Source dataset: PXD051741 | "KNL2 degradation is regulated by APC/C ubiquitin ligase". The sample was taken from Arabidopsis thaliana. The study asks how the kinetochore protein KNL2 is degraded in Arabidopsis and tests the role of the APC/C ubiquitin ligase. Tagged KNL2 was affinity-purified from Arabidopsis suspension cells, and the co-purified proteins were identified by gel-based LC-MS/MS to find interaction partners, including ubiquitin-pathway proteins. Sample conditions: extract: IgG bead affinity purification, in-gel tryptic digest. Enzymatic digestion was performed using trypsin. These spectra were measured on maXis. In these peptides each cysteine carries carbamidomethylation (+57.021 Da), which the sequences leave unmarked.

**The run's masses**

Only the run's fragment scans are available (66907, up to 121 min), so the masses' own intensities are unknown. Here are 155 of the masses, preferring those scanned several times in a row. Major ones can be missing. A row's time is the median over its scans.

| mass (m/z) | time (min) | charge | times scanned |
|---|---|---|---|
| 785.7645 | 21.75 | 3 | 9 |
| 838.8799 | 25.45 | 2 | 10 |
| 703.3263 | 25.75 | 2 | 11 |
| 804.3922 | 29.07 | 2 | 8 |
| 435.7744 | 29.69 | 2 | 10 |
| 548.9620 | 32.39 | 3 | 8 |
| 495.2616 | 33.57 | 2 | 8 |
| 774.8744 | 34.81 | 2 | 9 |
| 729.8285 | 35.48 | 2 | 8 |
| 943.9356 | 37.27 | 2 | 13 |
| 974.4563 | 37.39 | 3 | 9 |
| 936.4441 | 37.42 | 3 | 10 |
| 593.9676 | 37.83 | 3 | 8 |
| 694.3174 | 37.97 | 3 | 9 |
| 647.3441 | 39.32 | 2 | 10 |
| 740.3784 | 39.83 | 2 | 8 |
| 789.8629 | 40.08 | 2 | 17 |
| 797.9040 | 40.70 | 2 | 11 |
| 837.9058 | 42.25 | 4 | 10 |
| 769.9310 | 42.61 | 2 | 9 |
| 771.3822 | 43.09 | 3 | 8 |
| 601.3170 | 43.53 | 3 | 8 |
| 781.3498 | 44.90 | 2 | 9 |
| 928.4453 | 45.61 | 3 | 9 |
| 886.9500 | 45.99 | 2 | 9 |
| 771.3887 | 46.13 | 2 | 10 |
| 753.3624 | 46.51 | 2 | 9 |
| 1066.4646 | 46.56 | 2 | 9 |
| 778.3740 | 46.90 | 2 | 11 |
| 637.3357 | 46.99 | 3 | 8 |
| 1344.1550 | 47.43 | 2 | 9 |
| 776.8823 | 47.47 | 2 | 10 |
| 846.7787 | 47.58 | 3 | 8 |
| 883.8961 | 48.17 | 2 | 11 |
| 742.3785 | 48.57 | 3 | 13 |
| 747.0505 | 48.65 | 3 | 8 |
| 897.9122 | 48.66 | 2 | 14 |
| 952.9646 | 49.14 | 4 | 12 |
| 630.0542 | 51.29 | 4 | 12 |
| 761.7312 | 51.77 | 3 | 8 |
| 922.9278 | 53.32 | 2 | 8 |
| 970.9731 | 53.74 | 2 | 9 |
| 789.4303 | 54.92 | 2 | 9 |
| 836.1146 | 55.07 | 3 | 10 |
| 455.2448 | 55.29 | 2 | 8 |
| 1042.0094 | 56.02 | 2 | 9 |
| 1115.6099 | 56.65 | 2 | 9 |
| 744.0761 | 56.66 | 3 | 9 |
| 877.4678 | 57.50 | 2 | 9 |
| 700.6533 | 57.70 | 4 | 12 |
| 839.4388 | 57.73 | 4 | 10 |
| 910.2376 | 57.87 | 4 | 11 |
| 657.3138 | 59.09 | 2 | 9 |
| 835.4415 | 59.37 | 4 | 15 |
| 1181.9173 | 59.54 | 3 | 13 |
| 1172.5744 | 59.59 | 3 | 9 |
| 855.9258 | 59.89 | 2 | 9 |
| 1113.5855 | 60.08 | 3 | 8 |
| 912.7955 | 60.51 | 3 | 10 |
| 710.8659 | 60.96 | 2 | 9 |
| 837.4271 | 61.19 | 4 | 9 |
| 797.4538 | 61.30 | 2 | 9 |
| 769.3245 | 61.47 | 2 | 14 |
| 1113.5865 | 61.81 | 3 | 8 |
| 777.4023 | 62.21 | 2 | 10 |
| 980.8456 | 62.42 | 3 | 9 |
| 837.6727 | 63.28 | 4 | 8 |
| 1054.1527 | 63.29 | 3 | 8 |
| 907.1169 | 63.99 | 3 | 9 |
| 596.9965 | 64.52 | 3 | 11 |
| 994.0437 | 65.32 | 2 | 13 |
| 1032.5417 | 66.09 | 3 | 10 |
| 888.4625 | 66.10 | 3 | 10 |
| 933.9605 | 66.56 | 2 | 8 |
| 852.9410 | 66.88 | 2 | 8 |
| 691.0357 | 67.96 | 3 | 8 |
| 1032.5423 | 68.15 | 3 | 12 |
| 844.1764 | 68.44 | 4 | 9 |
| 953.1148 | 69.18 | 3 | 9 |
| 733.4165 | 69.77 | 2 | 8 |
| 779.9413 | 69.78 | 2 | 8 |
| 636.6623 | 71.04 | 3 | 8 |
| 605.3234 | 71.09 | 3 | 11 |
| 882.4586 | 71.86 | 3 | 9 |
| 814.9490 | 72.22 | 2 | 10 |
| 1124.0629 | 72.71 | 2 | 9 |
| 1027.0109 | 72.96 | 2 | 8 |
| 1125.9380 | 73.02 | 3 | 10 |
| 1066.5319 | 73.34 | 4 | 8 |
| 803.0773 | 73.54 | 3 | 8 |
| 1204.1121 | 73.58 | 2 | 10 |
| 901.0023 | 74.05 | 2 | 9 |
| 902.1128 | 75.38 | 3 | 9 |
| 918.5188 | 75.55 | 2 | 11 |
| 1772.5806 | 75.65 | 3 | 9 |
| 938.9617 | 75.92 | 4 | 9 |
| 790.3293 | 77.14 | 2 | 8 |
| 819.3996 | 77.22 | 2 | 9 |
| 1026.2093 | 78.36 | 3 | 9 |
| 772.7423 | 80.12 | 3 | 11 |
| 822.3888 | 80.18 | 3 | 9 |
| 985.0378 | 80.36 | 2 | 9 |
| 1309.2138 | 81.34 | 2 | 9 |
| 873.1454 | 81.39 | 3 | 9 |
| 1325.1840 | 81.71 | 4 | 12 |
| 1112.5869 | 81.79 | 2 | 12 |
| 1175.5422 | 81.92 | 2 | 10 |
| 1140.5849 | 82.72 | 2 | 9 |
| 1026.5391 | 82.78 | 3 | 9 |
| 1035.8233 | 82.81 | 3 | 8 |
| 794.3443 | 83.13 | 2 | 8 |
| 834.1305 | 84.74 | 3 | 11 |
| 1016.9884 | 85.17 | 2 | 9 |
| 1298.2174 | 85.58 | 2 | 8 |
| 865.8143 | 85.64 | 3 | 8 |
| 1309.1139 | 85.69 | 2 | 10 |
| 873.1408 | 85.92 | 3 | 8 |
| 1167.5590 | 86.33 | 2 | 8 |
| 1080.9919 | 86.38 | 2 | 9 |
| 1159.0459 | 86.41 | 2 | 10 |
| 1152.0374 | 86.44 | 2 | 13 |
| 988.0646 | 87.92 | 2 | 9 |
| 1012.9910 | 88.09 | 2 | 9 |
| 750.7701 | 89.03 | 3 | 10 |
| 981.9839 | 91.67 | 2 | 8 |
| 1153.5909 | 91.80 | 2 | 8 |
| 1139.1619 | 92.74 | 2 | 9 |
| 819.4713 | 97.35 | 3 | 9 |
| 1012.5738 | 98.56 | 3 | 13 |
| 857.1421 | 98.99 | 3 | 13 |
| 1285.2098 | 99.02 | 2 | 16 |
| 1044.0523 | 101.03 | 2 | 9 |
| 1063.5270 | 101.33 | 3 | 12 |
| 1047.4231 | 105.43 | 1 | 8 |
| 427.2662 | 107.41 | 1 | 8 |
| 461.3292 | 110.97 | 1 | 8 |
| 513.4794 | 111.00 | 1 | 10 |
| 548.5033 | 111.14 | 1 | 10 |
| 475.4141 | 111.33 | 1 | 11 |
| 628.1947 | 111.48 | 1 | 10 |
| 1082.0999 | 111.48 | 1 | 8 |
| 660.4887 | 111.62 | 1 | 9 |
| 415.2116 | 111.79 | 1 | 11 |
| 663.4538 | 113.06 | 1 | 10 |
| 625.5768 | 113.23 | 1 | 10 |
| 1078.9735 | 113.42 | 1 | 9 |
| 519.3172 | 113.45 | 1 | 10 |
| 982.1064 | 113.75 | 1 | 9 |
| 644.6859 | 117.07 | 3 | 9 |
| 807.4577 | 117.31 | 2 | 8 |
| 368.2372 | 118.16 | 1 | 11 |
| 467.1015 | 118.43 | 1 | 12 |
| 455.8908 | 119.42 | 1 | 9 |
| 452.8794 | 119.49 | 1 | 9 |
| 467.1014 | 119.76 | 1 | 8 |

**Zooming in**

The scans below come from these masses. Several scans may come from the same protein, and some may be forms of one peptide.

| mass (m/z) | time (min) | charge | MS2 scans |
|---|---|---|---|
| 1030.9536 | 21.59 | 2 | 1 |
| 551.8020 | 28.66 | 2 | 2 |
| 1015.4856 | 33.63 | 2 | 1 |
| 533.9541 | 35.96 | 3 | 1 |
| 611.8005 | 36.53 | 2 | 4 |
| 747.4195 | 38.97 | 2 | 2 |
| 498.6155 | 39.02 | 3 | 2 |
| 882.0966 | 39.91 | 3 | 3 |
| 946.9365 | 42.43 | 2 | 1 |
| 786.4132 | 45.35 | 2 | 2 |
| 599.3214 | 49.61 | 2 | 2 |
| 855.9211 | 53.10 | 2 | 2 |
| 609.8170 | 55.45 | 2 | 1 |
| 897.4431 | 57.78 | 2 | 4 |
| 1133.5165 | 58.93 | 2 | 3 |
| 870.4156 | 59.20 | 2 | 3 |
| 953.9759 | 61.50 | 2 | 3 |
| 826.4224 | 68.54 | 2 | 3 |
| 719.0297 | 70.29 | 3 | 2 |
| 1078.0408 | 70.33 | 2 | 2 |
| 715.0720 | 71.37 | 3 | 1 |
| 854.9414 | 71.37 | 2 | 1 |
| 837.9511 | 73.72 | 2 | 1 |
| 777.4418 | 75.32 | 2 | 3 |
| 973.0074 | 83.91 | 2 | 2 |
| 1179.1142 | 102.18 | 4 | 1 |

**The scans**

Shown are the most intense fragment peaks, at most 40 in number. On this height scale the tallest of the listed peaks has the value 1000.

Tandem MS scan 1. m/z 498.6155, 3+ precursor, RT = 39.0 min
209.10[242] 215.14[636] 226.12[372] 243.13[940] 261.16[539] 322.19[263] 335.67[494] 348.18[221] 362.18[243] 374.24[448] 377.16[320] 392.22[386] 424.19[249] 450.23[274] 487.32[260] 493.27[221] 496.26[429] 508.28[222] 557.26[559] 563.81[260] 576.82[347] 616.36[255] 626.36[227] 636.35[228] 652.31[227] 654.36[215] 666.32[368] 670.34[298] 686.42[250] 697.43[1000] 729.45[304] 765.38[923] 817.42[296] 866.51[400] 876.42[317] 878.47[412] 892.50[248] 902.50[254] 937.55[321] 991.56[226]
Best hit: IEVSQAHLELLNK
Probability correct: 0.99
Not ruled out: none
Fragment ions:
215.14 → a2
243.13 → b2
261.16 → y2
322.19 → int(AHL)
374.24 → y3
424.19 → int(SQAH)
487.32 → y4
576.82 → y10++
616.36 → y5
626.36 → y11++
729.45 → y6
765.38 → b7
866.51 → y7
878.47 → b8
937.55 → y8

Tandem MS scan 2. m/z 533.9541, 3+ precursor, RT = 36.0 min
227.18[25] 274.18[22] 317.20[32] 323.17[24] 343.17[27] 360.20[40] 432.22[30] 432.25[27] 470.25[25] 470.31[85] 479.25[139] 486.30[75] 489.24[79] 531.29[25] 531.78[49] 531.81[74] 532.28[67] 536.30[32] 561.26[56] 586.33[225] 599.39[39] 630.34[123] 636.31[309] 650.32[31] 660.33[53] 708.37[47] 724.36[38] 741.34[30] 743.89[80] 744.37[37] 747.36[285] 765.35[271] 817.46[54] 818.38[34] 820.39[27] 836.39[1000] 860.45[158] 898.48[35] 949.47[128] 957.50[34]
Best hit: LAEDPATRPVFEVR
Probability correct: 0.90
Not ruled out: none
Fragment ions:
274.18 → y2
586.33 → y10++
708.37 → y12++
743.89 → y13++

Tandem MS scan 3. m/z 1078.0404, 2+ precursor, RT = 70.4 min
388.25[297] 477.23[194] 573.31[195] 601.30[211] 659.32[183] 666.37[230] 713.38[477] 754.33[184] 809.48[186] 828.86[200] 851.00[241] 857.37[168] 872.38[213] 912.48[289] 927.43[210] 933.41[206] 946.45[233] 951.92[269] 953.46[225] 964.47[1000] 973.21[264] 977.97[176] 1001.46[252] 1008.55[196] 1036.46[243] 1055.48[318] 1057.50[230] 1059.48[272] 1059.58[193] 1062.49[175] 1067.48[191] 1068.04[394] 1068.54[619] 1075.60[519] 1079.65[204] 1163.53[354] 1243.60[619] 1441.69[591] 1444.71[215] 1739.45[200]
Best hit: SILEGNVAQSVDEFMFLQK
Probability correct: 0.90
Not ruled out: none
Fragment ions:
388.25 → y3
666.37 → y5
713.38 → b7
912.48 → b9
977.97 → y17++
1057.50 → y8
1243.60 → y10

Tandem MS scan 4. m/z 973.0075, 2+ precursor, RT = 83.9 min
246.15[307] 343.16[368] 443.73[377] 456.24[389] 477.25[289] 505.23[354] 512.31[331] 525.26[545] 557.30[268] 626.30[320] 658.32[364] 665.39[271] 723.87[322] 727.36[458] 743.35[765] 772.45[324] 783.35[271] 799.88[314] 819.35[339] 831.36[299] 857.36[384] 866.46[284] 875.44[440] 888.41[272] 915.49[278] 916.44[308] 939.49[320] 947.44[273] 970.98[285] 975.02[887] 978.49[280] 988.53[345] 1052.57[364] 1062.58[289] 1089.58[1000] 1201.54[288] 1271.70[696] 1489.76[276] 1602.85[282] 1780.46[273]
Best hit: NDIISEAITLVNADLSEK
Probability correct: 0.90
Not ruled out: none
Fragment ions:
343.16 → b3
456.24 → b4
525.26 → b5-H2O
743.35 → b7
875.44 → y8
939.49 → b9-H2O
988.53 → y9
1052.57 → b10-H2O
1089.58 → y10
1489.76 → y14
1602.85 → y15

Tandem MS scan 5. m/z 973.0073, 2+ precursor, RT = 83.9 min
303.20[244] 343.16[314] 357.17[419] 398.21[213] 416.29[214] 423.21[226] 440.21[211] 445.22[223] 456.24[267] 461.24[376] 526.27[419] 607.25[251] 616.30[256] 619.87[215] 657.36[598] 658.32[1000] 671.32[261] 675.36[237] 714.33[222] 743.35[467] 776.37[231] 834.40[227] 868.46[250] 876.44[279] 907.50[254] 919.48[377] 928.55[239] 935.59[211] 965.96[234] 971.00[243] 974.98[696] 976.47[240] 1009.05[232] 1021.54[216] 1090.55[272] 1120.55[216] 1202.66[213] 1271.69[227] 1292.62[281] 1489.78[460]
The same precursor as scan 4 and at about the same time. The peaks in common include that scan's b3, b4, b7 and y14.
Best hit: NDIISEAITLVNADLSEK
Probability correct: 0.60
Not ruled out: none
Fragment ions:
343.16 → b3
456.24 → b4
743.35 → b7
776.37 → y7
1202.66 → y11
1489.78 → y14

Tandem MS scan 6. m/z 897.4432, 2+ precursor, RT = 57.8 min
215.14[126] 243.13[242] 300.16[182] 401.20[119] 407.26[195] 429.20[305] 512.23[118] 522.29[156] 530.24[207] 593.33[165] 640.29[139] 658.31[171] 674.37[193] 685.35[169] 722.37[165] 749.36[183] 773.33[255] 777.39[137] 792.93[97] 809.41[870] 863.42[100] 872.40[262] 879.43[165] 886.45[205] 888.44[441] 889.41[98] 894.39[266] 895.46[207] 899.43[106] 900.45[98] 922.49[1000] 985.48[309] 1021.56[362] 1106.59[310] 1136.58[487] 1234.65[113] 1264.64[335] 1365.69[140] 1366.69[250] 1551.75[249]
Best hit: LEGETQDVLSEADFLK
Probability correct: 0.99
Not ruled out: none
Fragment ions:
215.14 → a2
243.13 → b2
300.16 → b3
401.20 → a4
407.26 → y3
429.20 → b4
512.23 → b5-H2O
522.29 → y4
530.24 → b5
593.33 → y5
640.29 → b6-H2O
658.31 → b6
722.37 → y6
773.33 → b7
809.41 → y7
872.40 → b8
888.44 → precursor-H2O++
922.49 → y8
985.48 → b9
1021.56 → y9
1136.58 → y10
1264.64 → y11
1365.69 → y12
1551.75 → y14

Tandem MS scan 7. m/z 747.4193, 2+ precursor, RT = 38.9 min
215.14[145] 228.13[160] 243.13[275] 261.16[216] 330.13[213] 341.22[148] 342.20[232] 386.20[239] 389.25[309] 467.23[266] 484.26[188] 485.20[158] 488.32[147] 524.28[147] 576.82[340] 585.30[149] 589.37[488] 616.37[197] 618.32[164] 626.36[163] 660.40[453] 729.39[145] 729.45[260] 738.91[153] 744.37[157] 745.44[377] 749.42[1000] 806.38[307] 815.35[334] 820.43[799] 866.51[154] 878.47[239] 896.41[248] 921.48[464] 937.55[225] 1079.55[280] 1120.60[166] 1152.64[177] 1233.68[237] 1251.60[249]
Same neutral mass as scan 1, at another charge and at about the same time. The peaks in common include scan 1's b8, y2, y5, y6, y7, y8, y10++ and y11++.
Best hit: IEVSQAHLELLNK
Probability correct: 0.99
Not ruled out: none
Fragment ions:
215.14 → a2
243.13 → b2
261.16 → y2
341.22 → int(LLN)
342.20 → b3
576.82 → y10++
616.37 → y5
626.36 → y11++
729.45 → y6
738.91 → precursor-NH3++
866.51 → y7
878.47 → b8
937.55 → y8
1120.60 → b10
1152.64 → y10
1233.68 → b11

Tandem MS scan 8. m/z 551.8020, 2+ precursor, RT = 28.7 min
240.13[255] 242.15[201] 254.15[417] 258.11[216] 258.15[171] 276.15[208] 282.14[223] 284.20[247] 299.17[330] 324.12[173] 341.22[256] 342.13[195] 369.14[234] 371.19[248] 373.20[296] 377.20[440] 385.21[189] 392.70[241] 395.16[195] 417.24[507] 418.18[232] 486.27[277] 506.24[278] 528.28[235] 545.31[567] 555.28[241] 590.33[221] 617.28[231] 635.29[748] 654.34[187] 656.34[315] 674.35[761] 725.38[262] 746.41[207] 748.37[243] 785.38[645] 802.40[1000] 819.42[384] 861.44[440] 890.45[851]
Best hit: LVAAIEETEK
Probability correct: 0.99
Not ruled out: none
Fragment ions:
242.15 → int(VAA)
258.15 → y2-H2O
276.15 → y2
284.20 → b3
377.20 → y3
385.21 → int(AAIE)
506.24 → y4
617.28 → y5-H2O
635.29 → y5
748.37 → y6
819.42 → y7
890.45 → y8

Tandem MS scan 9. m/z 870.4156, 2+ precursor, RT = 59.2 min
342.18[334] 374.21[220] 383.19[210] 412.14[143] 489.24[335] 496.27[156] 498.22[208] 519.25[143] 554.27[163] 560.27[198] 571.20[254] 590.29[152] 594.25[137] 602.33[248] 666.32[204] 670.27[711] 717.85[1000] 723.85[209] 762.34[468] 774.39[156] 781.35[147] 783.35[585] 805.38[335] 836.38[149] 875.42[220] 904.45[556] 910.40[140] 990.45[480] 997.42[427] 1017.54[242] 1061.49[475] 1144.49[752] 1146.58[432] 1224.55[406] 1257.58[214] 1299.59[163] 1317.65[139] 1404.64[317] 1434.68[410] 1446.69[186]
Best hit: TFSNSGGSSFARATHGR
Probability correct: 0.55
Not ruled out: none
Fragment ions:
594.25 → b6
783.35 → b16++
1146.58 → y11

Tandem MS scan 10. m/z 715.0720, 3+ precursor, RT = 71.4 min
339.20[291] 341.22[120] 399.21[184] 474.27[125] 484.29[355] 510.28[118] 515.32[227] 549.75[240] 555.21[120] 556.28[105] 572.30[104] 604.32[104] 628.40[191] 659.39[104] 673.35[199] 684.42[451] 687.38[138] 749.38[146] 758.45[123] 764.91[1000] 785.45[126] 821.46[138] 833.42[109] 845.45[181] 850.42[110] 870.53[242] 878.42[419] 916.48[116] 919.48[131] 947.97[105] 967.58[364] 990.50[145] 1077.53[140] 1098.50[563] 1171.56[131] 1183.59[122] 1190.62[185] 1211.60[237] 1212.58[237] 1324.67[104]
Best hit: LVQPTFVLDYPIEISPLAK
Probability correct: 0.90
Not ruled out: none
Fragment ions:
341.22 → b3
484.29 → y9++
515.32 → y5
628.40 → y6
785.45 → b7
870.53 → y8
967.58 → y9

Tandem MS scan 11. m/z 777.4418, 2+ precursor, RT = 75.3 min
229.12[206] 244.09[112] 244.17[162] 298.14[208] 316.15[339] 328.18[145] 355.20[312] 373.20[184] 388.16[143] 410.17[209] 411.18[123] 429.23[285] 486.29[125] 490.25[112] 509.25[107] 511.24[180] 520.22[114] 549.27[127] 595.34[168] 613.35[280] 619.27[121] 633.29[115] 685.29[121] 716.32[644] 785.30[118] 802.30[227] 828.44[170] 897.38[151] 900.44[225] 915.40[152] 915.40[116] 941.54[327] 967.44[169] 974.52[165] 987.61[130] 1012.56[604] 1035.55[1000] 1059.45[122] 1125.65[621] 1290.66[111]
Best hit: DTVLLALQDVLEPK
Probability correct: 0.99
Not ruled out: none
Fragment ions:
244.17 → y2
298.14 → b3-H2O
316.15 → b3
328.18 → int(DVL)
355.20 → y3-H2O
373.20 → y3
429.23 → b4
486.29 → y4
595.34 → b6-H2O
613.35 → b6
828.44 → y7
941.54 → y8
1012.56 → y9
1125.65 → y10

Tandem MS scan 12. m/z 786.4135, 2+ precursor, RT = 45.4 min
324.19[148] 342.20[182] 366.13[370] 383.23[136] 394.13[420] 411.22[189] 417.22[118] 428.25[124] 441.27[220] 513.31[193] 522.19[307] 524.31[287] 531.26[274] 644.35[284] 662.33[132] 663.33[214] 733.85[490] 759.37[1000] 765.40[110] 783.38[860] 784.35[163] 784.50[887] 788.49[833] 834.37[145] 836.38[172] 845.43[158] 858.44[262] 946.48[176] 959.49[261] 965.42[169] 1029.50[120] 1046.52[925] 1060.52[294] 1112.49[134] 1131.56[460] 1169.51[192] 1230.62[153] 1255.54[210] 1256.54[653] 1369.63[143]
Best hit: EVIVPSYDFHPIR
Probability correct: 0.40
Not ruled out: EVIVDGEDVLELNK [0.20]
Fragment ions under the best match:
324.19 → b3-H2O
342.20 → b3
441.27 → b4
1131.56 → y9
1230.62 → y10

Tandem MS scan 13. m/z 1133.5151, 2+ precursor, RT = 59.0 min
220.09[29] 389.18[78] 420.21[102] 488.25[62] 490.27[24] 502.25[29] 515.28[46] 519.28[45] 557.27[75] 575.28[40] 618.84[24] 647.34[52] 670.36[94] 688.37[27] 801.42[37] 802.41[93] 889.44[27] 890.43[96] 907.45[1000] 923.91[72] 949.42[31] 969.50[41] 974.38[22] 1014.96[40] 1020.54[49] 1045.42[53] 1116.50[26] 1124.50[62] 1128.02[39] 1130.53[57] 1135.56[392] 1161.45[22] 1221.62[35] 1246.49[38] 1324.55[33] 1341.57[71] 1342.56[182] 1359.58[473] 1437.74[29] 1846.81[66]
Best hit: unknown

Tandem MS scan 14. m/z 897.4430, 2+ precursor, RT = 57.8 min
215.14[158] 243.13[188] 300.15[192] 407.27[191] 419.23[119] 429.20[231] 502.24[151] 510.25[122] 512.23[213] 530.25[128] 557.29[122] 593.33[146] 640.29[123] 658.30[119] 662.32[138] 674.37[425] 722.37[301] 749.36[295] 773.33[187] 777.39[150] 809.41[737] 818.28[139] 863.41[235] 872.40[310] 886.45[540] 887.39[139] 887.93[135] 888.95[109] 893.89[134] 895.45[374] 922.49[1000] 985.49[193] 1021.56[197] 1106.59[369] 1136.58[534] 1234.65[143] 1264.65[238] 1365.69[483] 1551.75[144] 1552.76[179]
The same precursor as scan 6 and at about the same time. The peaks in common include that scan's y6, y7, y8, y9, y10, y11, y12 and y14.
Best hit: LEGETQDVLSEADFLK
Probability correct: 0.99
Not ruled out: none
Fragment ions:
215.14 → a2
243.13 → b2
300.15 → b3
407.27 → y3
429.20 → b4
512.23 → b5-H2O
530.25 → b5
593.33 → y5
640.29 → b6-H2O
658.30 → b6
722.37 → y6
773.33 → b7
809.41 → y7
872.40 → b8
922.49 → y8
985.49 → b9
1021.56 → y9
1136.58 → y10
1264.65 → y11
1365.69 → y12
1551.75 → y14
1552.76 → y14 13C

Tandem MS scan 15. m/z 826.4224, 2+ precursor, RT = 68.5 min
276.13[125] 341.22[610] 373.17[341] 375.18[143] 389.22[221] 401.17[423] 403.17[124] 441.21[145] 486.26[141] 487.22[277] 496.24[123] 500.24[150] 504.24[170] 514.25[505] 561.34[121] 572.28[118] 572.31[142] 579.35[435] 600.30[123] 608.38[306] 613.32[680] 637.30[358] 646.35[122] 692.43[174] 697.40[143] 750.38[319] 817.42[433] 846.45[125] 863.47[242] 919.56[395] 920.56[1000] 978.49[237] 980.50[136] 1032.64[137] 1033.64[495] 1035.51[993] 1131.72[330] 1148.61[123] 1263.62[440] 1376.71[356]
Best hit: QFIDIGDILGASGSMK
Probability correct: 0.99
Not ruled out: none
Fragment ions:
276.13 → b2
389.22 → b3
401.17 → int(DIGD)
487.22 → b4-NH3
504.24 → b4
600.30 → b5-NH3
637.30 → y7
750.38 → y8
817.42 → precursor-H2O++
863.47 → y9
978.49 → y10
1035.51 → y11
1148.61 → y12
1263.62 → y13
1376.71 → y14

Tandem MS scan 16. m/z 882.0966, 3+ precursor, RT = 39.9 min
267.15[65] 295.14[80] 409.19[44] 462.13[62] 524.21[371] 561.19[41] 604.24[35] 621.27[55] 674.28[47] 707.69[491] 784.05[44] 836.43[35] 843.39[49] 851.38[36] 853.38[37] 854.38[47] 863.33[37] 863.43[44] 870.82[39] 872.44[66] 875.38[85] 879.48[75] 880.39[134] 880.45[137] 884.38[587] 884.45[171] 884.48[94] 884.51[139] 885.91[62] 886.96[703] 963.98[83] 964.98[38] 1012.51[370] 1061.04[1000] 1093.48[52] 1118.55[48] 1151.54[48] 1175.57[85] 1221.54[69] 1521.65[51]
Best hit: FFNDPPPSATQGSSIHGANSVLGSTR
Probability correct: 0.60
Not ruled out: none
Fragment ions:
267.15 → a2
295.14 → b2
409.19 → b3
524.21 → b4
604.24 → b5-NH3
621.27 → b5
784.05 → y24+++
836.43 → y17++
863.43 → y18-NH3++
884.38 → b8-H2O
963.98 → y20++
1012.51 → y21++
1061.04 → y22++
1118.55 → y23++
1175.57 → y24++

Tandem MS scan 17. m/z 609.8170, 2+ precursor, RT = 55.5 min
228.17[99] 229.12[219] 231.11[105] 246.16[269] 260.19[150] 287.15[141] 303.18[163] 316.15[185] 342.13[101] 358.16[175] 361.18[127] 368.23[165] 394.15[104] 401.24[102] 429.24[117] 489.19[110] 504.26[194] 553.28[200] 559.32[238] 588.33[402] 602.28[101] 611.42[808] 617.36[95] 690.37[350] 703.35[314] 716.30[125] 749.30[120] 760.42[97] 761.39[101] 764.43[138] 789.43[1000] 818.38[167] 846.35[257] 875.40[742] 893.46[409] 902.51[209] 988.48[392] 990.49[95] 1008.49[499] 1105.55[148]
Best hit: LPDEFLDELK
Probability correct: 0.99
Not ruled out: none
Fragment ions:
260.19 → y2
342.13 → int(PDE)
358.16 → int(LDE)
504.26 → y4
553.28 → y9++
602.28 → b5
617.36 → y5
764.43 → y6
893.46 → y7
990.49 → y8-H2O
1008.49 → y8
1105.55 → y9

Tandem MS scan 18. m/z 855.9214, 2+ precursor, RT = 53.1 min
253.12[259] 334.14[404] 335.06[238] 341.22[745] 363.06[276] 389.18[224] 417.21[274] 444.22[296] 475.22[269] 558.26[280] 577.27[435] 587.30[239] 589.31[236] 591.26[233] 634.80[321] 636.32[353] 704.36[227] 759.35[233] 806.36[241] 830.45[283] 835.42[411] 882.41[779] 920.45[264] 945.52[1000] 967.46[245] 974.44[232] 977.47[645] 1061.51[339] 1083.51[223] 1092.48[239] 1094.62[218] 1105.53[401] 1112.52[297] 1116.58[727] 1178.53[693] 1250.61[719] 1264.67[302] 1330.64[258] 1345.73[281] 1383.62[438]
Best hit: LTIDYQGTEICLER
Probability correct: 0.90
Not ruled out: none
Fragment ions:
577.27 → y4
634.80 → y10++
920.45 → y7
977.47 → y8
1105.53 → y9
1383.62 → y11

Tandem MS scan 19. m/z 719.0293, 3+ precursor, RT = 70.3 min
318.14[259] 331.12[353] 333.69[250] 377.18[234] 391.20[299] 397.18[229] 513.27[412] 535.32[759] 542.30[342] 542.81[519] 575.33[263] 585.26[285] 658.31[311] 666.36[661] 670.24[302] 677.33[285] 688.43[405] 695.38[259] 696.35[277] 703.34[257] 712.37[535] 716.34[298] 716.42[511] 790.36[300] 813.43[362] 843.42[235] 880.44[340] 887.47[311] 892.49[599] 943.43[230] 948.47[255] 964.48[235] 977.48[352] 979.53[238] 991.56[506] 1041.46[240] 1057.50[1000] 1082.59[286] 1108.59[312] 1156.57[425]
Best hit: SILEGNVAQSVDEFMFLQK
Probability correct: 0.90
Not ruled out: none
Fragment ions:
333.69 → y5++
535.32 → y4
666.36 → y5
677.33 → y11-H2O++
695.38 → b7-H2O
696.35 → b7-NH3
813.43 → y6
1057.50 → y8
1156.57 → y9

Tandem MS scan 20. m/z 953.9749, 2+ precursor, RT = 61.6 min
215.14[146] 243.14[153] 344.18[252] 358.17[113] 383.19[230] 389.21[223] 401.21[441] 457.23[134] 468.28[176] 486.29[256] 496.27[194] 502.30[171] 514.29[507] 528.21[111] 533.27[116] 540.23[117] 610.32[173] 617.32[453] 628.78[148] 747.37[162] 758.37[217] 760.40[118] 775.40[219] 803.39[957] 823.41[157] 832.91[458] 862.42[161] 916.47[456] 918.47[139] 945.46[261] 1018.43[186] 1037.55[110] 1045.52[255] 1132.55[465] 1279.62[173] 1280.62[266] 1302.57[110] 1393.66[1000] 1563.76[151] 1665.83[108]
Best hit: EITGINFSELGEDLGNAK
Probability correct: 0.99
Not ruled out: none
Fragment ions:
215.14 → a2
243.14 → b2
344.18 → b3
383.19 → b4-H2O
389.21 → y4
401.21 → b4
486.29 → a5
496.27 → b5-H2O
502.30 → y5
514.29 → b5
610.32 → b6-H2O
617.32 → y6
758.37 → b7-NH3
775.40 → b7
803.39 → y8
832.91 → y16++
862.42 → b8
916.47 → y9
945.46 → precursor-NH3++
1045.52 → y10
1132.55 → y11
1279.62 → y12
1280.62 → y12 13C
1393.66 → y13
1563.76 → y15

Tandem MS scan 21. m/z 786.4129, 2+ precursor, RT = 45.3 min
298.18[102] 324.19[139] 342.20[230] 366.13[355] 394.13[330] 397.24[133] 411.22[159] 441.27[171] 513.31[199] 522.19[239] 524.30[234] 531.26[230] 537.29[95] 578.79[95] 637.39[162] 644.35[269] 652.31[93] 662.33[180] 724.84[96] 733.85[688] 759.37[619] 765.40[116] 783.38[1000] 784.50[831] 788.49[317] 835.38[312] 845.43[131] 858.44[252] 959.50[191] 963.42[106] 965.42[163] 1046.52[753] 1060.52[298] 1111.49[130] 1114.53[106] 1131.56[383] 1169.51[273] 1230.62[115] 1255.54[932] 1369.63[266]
Best hit: EVIVPSYDFHPIR
Probability correct: 0.35
Not ruled out: EVIVDGEDVLELNK [0.20]
Fragment ions under the best match:
324.19 → b3-H2O
342.20 → b3
441.27 → b4
1114.53 → y9-NH3
1131.56 → y9
1230.62 → y10

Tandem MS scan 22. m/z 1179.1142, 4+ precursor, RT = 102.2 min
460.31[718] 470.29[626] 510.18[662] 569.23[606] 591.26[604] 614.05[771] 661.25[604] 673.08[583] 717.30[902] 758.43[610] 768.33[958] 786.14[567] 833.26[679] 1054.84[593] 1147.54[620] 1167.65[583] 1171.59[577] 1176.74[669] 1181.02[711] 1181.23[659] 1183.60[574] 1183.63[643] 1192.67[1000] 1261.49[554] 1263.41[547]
Best hit: no confident match

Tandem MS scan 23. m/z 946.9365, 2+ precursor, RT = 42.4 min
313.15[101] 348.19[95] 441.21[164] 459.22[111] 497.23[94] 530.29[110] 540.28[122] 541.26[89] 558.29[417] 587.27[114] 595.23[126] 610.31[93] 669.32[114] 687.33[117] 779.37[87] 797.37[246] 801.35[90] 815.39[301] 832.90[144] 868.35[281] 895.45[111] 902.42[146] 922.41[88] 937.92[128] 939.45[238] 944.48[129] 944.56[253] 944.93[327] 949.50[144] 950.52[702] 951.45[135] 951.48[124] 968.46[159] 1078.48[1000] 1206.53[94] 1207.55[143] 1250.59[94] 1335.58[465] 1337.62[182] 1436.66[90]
Best hit: TQTQVEQPLCLECMR
Probability correct: 0.90
Not ruled out: none
Fragment ions:
313.15 → b3-H2O
441.21 → b4-H2O
459.22 → b4
530.29 → a5
540.28 → b5-H2O
541.26 → b5-NH3
558.29 → b5
595.23 → y4
669.32 → b6-H2O
687.33 → b6
797.37 → b7-H2O
815.39 → b7
868.35 → y6
937.92 → precursor-H2O++
1078.48 → y8
1206.53 → y9
1335.58 → y10

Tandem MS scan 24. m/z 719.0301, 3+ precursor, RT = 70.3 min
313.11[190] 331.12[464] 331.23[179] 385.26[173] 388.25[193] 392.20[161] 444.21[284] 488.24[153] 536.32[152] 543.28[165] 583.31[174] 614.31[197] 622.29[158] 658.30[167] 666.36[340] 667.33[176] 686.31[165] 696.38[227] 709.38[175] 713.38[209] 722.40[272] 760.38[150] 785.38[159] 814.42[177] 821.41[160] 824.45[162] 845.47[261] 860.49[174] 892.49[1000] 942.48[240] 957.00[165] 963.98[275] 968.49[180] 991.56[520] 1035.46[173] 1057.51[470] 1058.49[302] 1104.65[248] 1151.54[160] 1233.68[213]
The same neutral mass as scan 3, in a different charge state and at about the same time. Shared peaks include that scan's b7, y3, y5 and y8.
Best hit: SILEGNVAQSVDEFMFLQK
Probability correct: 0.90
Not ruled out: none
Fragment ions:
388.25 → y3
614.31 → b6
622.29 → y10++
666.36 → y5
713.38 → b7
942.48 → y7
1057.51 → y8

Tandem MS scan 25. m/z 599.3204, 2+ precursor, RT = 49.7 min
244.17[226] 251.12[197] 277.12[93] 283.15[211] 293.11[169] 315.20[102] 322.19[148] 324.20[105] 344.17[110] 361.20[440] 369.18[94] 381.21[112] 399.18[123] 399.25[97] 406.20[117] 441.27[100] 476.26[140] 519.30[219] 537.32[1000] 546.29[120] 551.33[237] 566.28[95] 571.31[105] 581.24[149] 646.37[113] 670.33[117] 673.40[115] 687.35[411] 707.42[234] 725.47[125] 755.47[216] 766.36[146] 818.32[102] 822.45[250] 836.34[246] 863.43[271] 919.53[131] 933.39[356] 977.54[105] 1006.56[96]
Best hit: no reliable match

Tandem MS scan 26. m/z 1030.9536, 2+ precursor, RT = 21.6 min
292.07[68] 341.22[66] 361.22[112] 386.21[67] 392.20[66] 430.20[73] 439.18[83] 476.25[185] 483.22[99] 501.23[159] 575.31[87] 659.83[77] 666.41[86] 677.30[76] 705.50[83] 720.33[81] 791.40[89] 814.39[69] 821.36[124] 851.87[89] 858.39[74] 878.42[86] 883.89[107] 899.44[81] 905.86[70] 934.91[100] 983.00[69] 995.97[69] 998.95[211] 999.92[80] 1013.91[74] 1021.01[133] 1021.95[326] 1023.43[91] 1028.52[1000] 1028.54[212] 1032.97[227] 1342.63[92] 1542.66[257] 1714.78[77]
Best hit: SSTATASNTSQM[Oxidation]SSEVDSVR
Probability correct: 0.90
Not ruled out: none
Fragment ions:
361.22 → y3
430.20 → b5-H2O
476.25 → y4
501.23 → b6-H2O
575.31 → y5
720.33 → b8
791.40 → y7
821.36 → b9
878.42 → y8
934.91 → y18-H2O++
1021.95 → precursor-H2O++
1542.66 → y14
1714.78 → y16

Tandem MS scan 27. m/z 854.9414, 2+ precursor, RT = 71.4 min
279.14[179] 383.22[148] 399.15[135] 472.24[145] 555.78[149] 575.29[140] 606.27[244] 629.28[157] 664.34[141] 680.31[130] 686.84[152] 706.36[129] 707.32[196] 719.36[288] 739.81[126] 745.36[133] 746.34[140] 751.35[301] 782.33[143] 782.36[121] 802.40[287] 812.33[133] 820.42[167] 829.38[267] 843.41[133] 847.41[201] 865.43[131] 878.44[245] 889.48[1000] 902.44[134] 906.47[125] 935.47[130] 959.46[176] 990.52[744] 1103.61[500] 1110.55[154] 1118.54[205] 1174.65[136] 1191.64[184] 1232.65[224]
Best hit: ITDFELTPELDIFR
Probability correct: 0.90
Not ruled out: none
Fragment ions:
606.27 → b5
719.36 → b6
802.40 → b7-H2O
820.42 → b7
889.48 → y7
990.52 → y8
1103.61 → y9
1232.65 → y10

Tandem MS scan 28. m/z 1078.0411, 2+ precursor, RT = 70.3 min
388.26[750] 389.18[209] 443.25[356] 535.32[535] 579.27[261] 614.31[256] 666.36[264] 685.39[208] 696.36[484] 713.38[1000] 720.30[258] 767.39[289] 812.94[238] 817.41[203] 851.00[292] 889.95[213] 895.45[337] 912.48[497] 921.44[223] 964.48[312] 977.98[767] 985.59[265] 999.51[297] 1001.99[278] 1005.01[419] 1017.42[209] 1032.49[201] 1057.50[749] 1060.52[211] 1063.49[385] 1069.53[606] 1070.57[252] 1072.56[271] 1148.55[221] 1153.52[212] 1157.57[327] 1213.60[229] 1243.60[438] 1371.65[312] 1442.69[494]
Same neutral mass as scan 24, in a different charge state and at about the same time. Shared peaks include scan 24's b6, b7, y3, y5 and y8.
Best hit: SILEGNVAQSVDEFMFLQK
Probability correct: 0.99
Not ruled out: none
Fragment ions:
388.26 → y3
443.25 → b4
535.32 → y4
614.31 → b6
666.36 → y5
685.39 → a7
696.36 → b7-NH3
713.38 → b7
767.39 → b8-NH3
895.45 → b9-NH3
912.48 → b9
921.44 → y16++
977.98 → y17++
999.51 → b10
1057.50 → y8
1069.53 → precursor-NH3++
1213.60 → b12
1243.60 → y10
1371.65 → y11
1442.69 → y12

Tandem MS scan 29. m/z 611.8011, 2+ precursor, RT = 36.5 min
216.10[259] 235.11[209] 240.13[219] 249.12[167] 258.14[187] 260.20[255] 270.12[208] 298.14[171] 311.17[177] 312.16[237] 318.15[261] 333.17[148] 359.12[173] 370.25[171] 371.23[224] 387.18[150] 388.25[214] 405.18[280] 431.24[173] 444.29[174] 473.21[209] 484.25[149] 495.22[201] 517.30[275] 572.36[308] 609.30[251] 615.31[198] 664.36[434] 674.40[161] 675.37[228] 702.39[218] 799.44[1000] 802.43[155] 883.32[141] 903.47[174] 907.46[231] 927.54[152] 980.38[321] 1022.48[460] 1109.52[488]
Best hit: LSDDQFEQLK
Probability correct: 0.99
Not ruled out: none
Fragment ions:
260.20 → y2
298.14 → b3-H2O
359.12 → int(DDQ)
370.25 → y3-H2O
371.23 → y3-NH3
388.25 → y3
405.18 → int(QFE)
517.30 → y4
664.36 → y5
907.46 → y7
1022.48 → y8
1109.52 → y9

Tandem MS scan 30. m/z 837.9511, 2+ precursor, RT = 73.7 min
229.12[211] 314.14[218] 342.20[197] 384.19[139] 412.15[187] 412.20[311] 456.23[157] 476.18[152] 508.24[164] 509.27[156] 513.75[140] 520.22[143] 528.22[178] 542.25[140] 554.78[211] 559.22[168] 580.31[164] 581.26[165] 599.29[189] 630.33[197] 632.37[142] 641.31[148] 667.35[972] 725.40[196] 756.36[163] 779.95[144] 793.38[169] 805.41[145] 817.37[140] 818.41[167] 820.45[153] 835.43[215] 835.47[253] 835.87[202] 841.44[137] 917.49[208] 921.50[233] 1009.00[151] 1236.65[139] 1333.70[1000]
Best hit: DLLPSEVVEIAFQSK
Probability correct: 0.90
Not ruled out: none
Fragment ions:
229.12 → b2
314.14 → int(PSE)
342.20 → b3
509.27 → y4
580.31 → y5
641.31 → int(PSEVVE)
667.35 → y12++
805.41 → y7-NH3
921.50 → y8
1236.65 → y11
1333.70 → y12

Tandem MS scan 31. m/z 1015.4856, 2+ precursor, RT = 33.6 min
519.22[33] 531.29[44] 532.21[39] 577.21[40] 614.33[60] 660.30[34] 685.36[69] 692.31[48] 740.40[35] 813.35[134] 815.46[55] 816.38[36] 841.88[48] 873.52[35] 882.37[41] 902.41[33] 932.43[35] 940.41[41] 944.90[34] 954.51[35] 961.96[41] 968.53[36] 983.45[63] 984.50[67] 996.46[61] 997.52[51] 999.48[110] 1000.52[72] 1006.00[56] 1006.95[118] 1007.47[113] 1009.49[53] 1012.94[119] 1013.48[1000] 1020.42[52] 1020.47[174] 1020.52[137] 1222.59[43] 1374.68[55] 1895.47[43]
Best hit: no confident match

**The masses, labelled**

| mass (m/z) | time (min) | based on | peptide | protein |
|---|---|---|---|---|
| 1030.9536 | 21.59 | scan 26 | SSTATASNTSQM[Oxidation]SSEVDSVR | EXA1 |
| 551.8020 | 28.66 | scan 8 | LVAAIEETEK | ATG6 |
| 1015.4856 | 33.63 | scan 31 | unassigned | - |
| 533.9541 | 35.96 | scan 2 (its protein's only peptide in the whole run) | LAEDPATRPVFEVR | STY17 (rests on one peptide) |
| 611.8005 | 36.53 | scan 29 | LSDDQFEQLK | OVA5 |
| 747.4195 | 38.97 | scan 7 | IEVSQAHLELLNK | ATG6 |
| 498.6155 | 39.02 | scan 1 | IEVSQAHLELLNK | ATG6 |
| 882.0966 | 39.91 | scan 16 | FFNDPPPSATQGSSIHGANSVLGSTR (uncertain) | ATG6, if the peptide is right |
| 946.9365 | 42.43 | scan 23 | TQTQVEQPLCLECMR | ATG6 |
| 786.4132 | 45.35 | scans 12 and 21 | EVIVPSYDFHPIR (only a guess) | - |
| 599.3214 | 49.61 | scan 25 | unassigned | - |
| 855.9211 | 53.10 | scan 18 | LTIDYQGTEICLER | OVA5 |
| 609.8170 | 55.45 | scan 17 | LPDEFLDELK | OBE2 |
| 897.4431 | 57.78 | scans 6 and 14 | LEGETQDVLSEADFLK | ATG6 |
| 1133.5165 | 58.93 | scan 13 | unassigned | - |
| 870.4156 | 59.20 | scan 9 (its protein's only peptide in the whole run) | TFSNSGGSSFARATHGR (uncertain) | Uncharacterized protein (A0A178WHQ5), if the peptide is right (rests on one peptide) |
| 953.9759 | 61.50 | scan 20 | EITGINFSELGEDLGNAK | OVA5 |
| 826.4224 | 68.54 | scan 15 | QFIDIGDILGASGSMK | OVA5 |
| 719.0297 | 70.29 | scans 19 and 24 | SILEGNVAQSVDEFMFLQK | OBE2 |
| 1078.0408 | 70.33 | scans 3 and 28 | SILEGNVAQSVDEFMFLQK | OBE2 |
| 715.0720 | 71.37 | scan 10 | LVQPTFVLDYPIEISPLAK | OVA5 |
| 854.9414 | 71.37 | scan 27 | ITDFELTPELDIFR | FAM63A-like protein (DUF544) (F4JMQ2) |
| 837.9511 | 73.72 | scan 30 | DLLPSEVVEIAFQSK | EXA1 |
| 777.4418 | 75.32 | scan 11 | DTVLLALQDVLEPK | OVA5 |
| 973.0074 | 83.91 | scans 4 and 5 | NDIISEAITLVNADLSEK | FAM63A-like protein (DUF544) (F4JMQ2) |
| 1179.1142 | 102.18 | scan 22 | unassigned | - |

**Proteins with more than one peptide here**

- Scans 1, 6, 7, 8, 14 and 23: 4 peptides of Beclin-1-like protein (ATG6, Q9M367). These scans cover residues 163-177, 204-219, 231-240 and 291-303 of its 517 residues. Scan 16 may belong here too.
- Scans 3, 17, 19, 24 and 28: 2 peptides of Protein OBERON 2 (OBE2, Q9LUB7). These scans cover residues 111-120 and 125-143 of its 574 residues.
- Scans 4 and 27: 2 peptides of FAM63A-like protein (DUF544) (At4g22960, F4JMQ2). These scans cover residues 103-116 and 308-325 of its 524 residues. Scan 5 may belong here too.
- Scans 10, 11, 15, 18, 20 and 29: 6 peptides of Lysine--tRNA ligase, chloroplastic/mitochondrial (OVA5, Q9LJE2). These scans cover residues 172-197, 377-390, 403-434 and 461-479 of its 602 residues.
- Scans 26 and 30: 2 peptides of Protein ESSENTIAL FOR POTEXVIRUS ACCUMULATION 1 (EXA1, Q9FMM3). These scans cover residues 1165-1184 and 1634-1648 of its 1714 residues.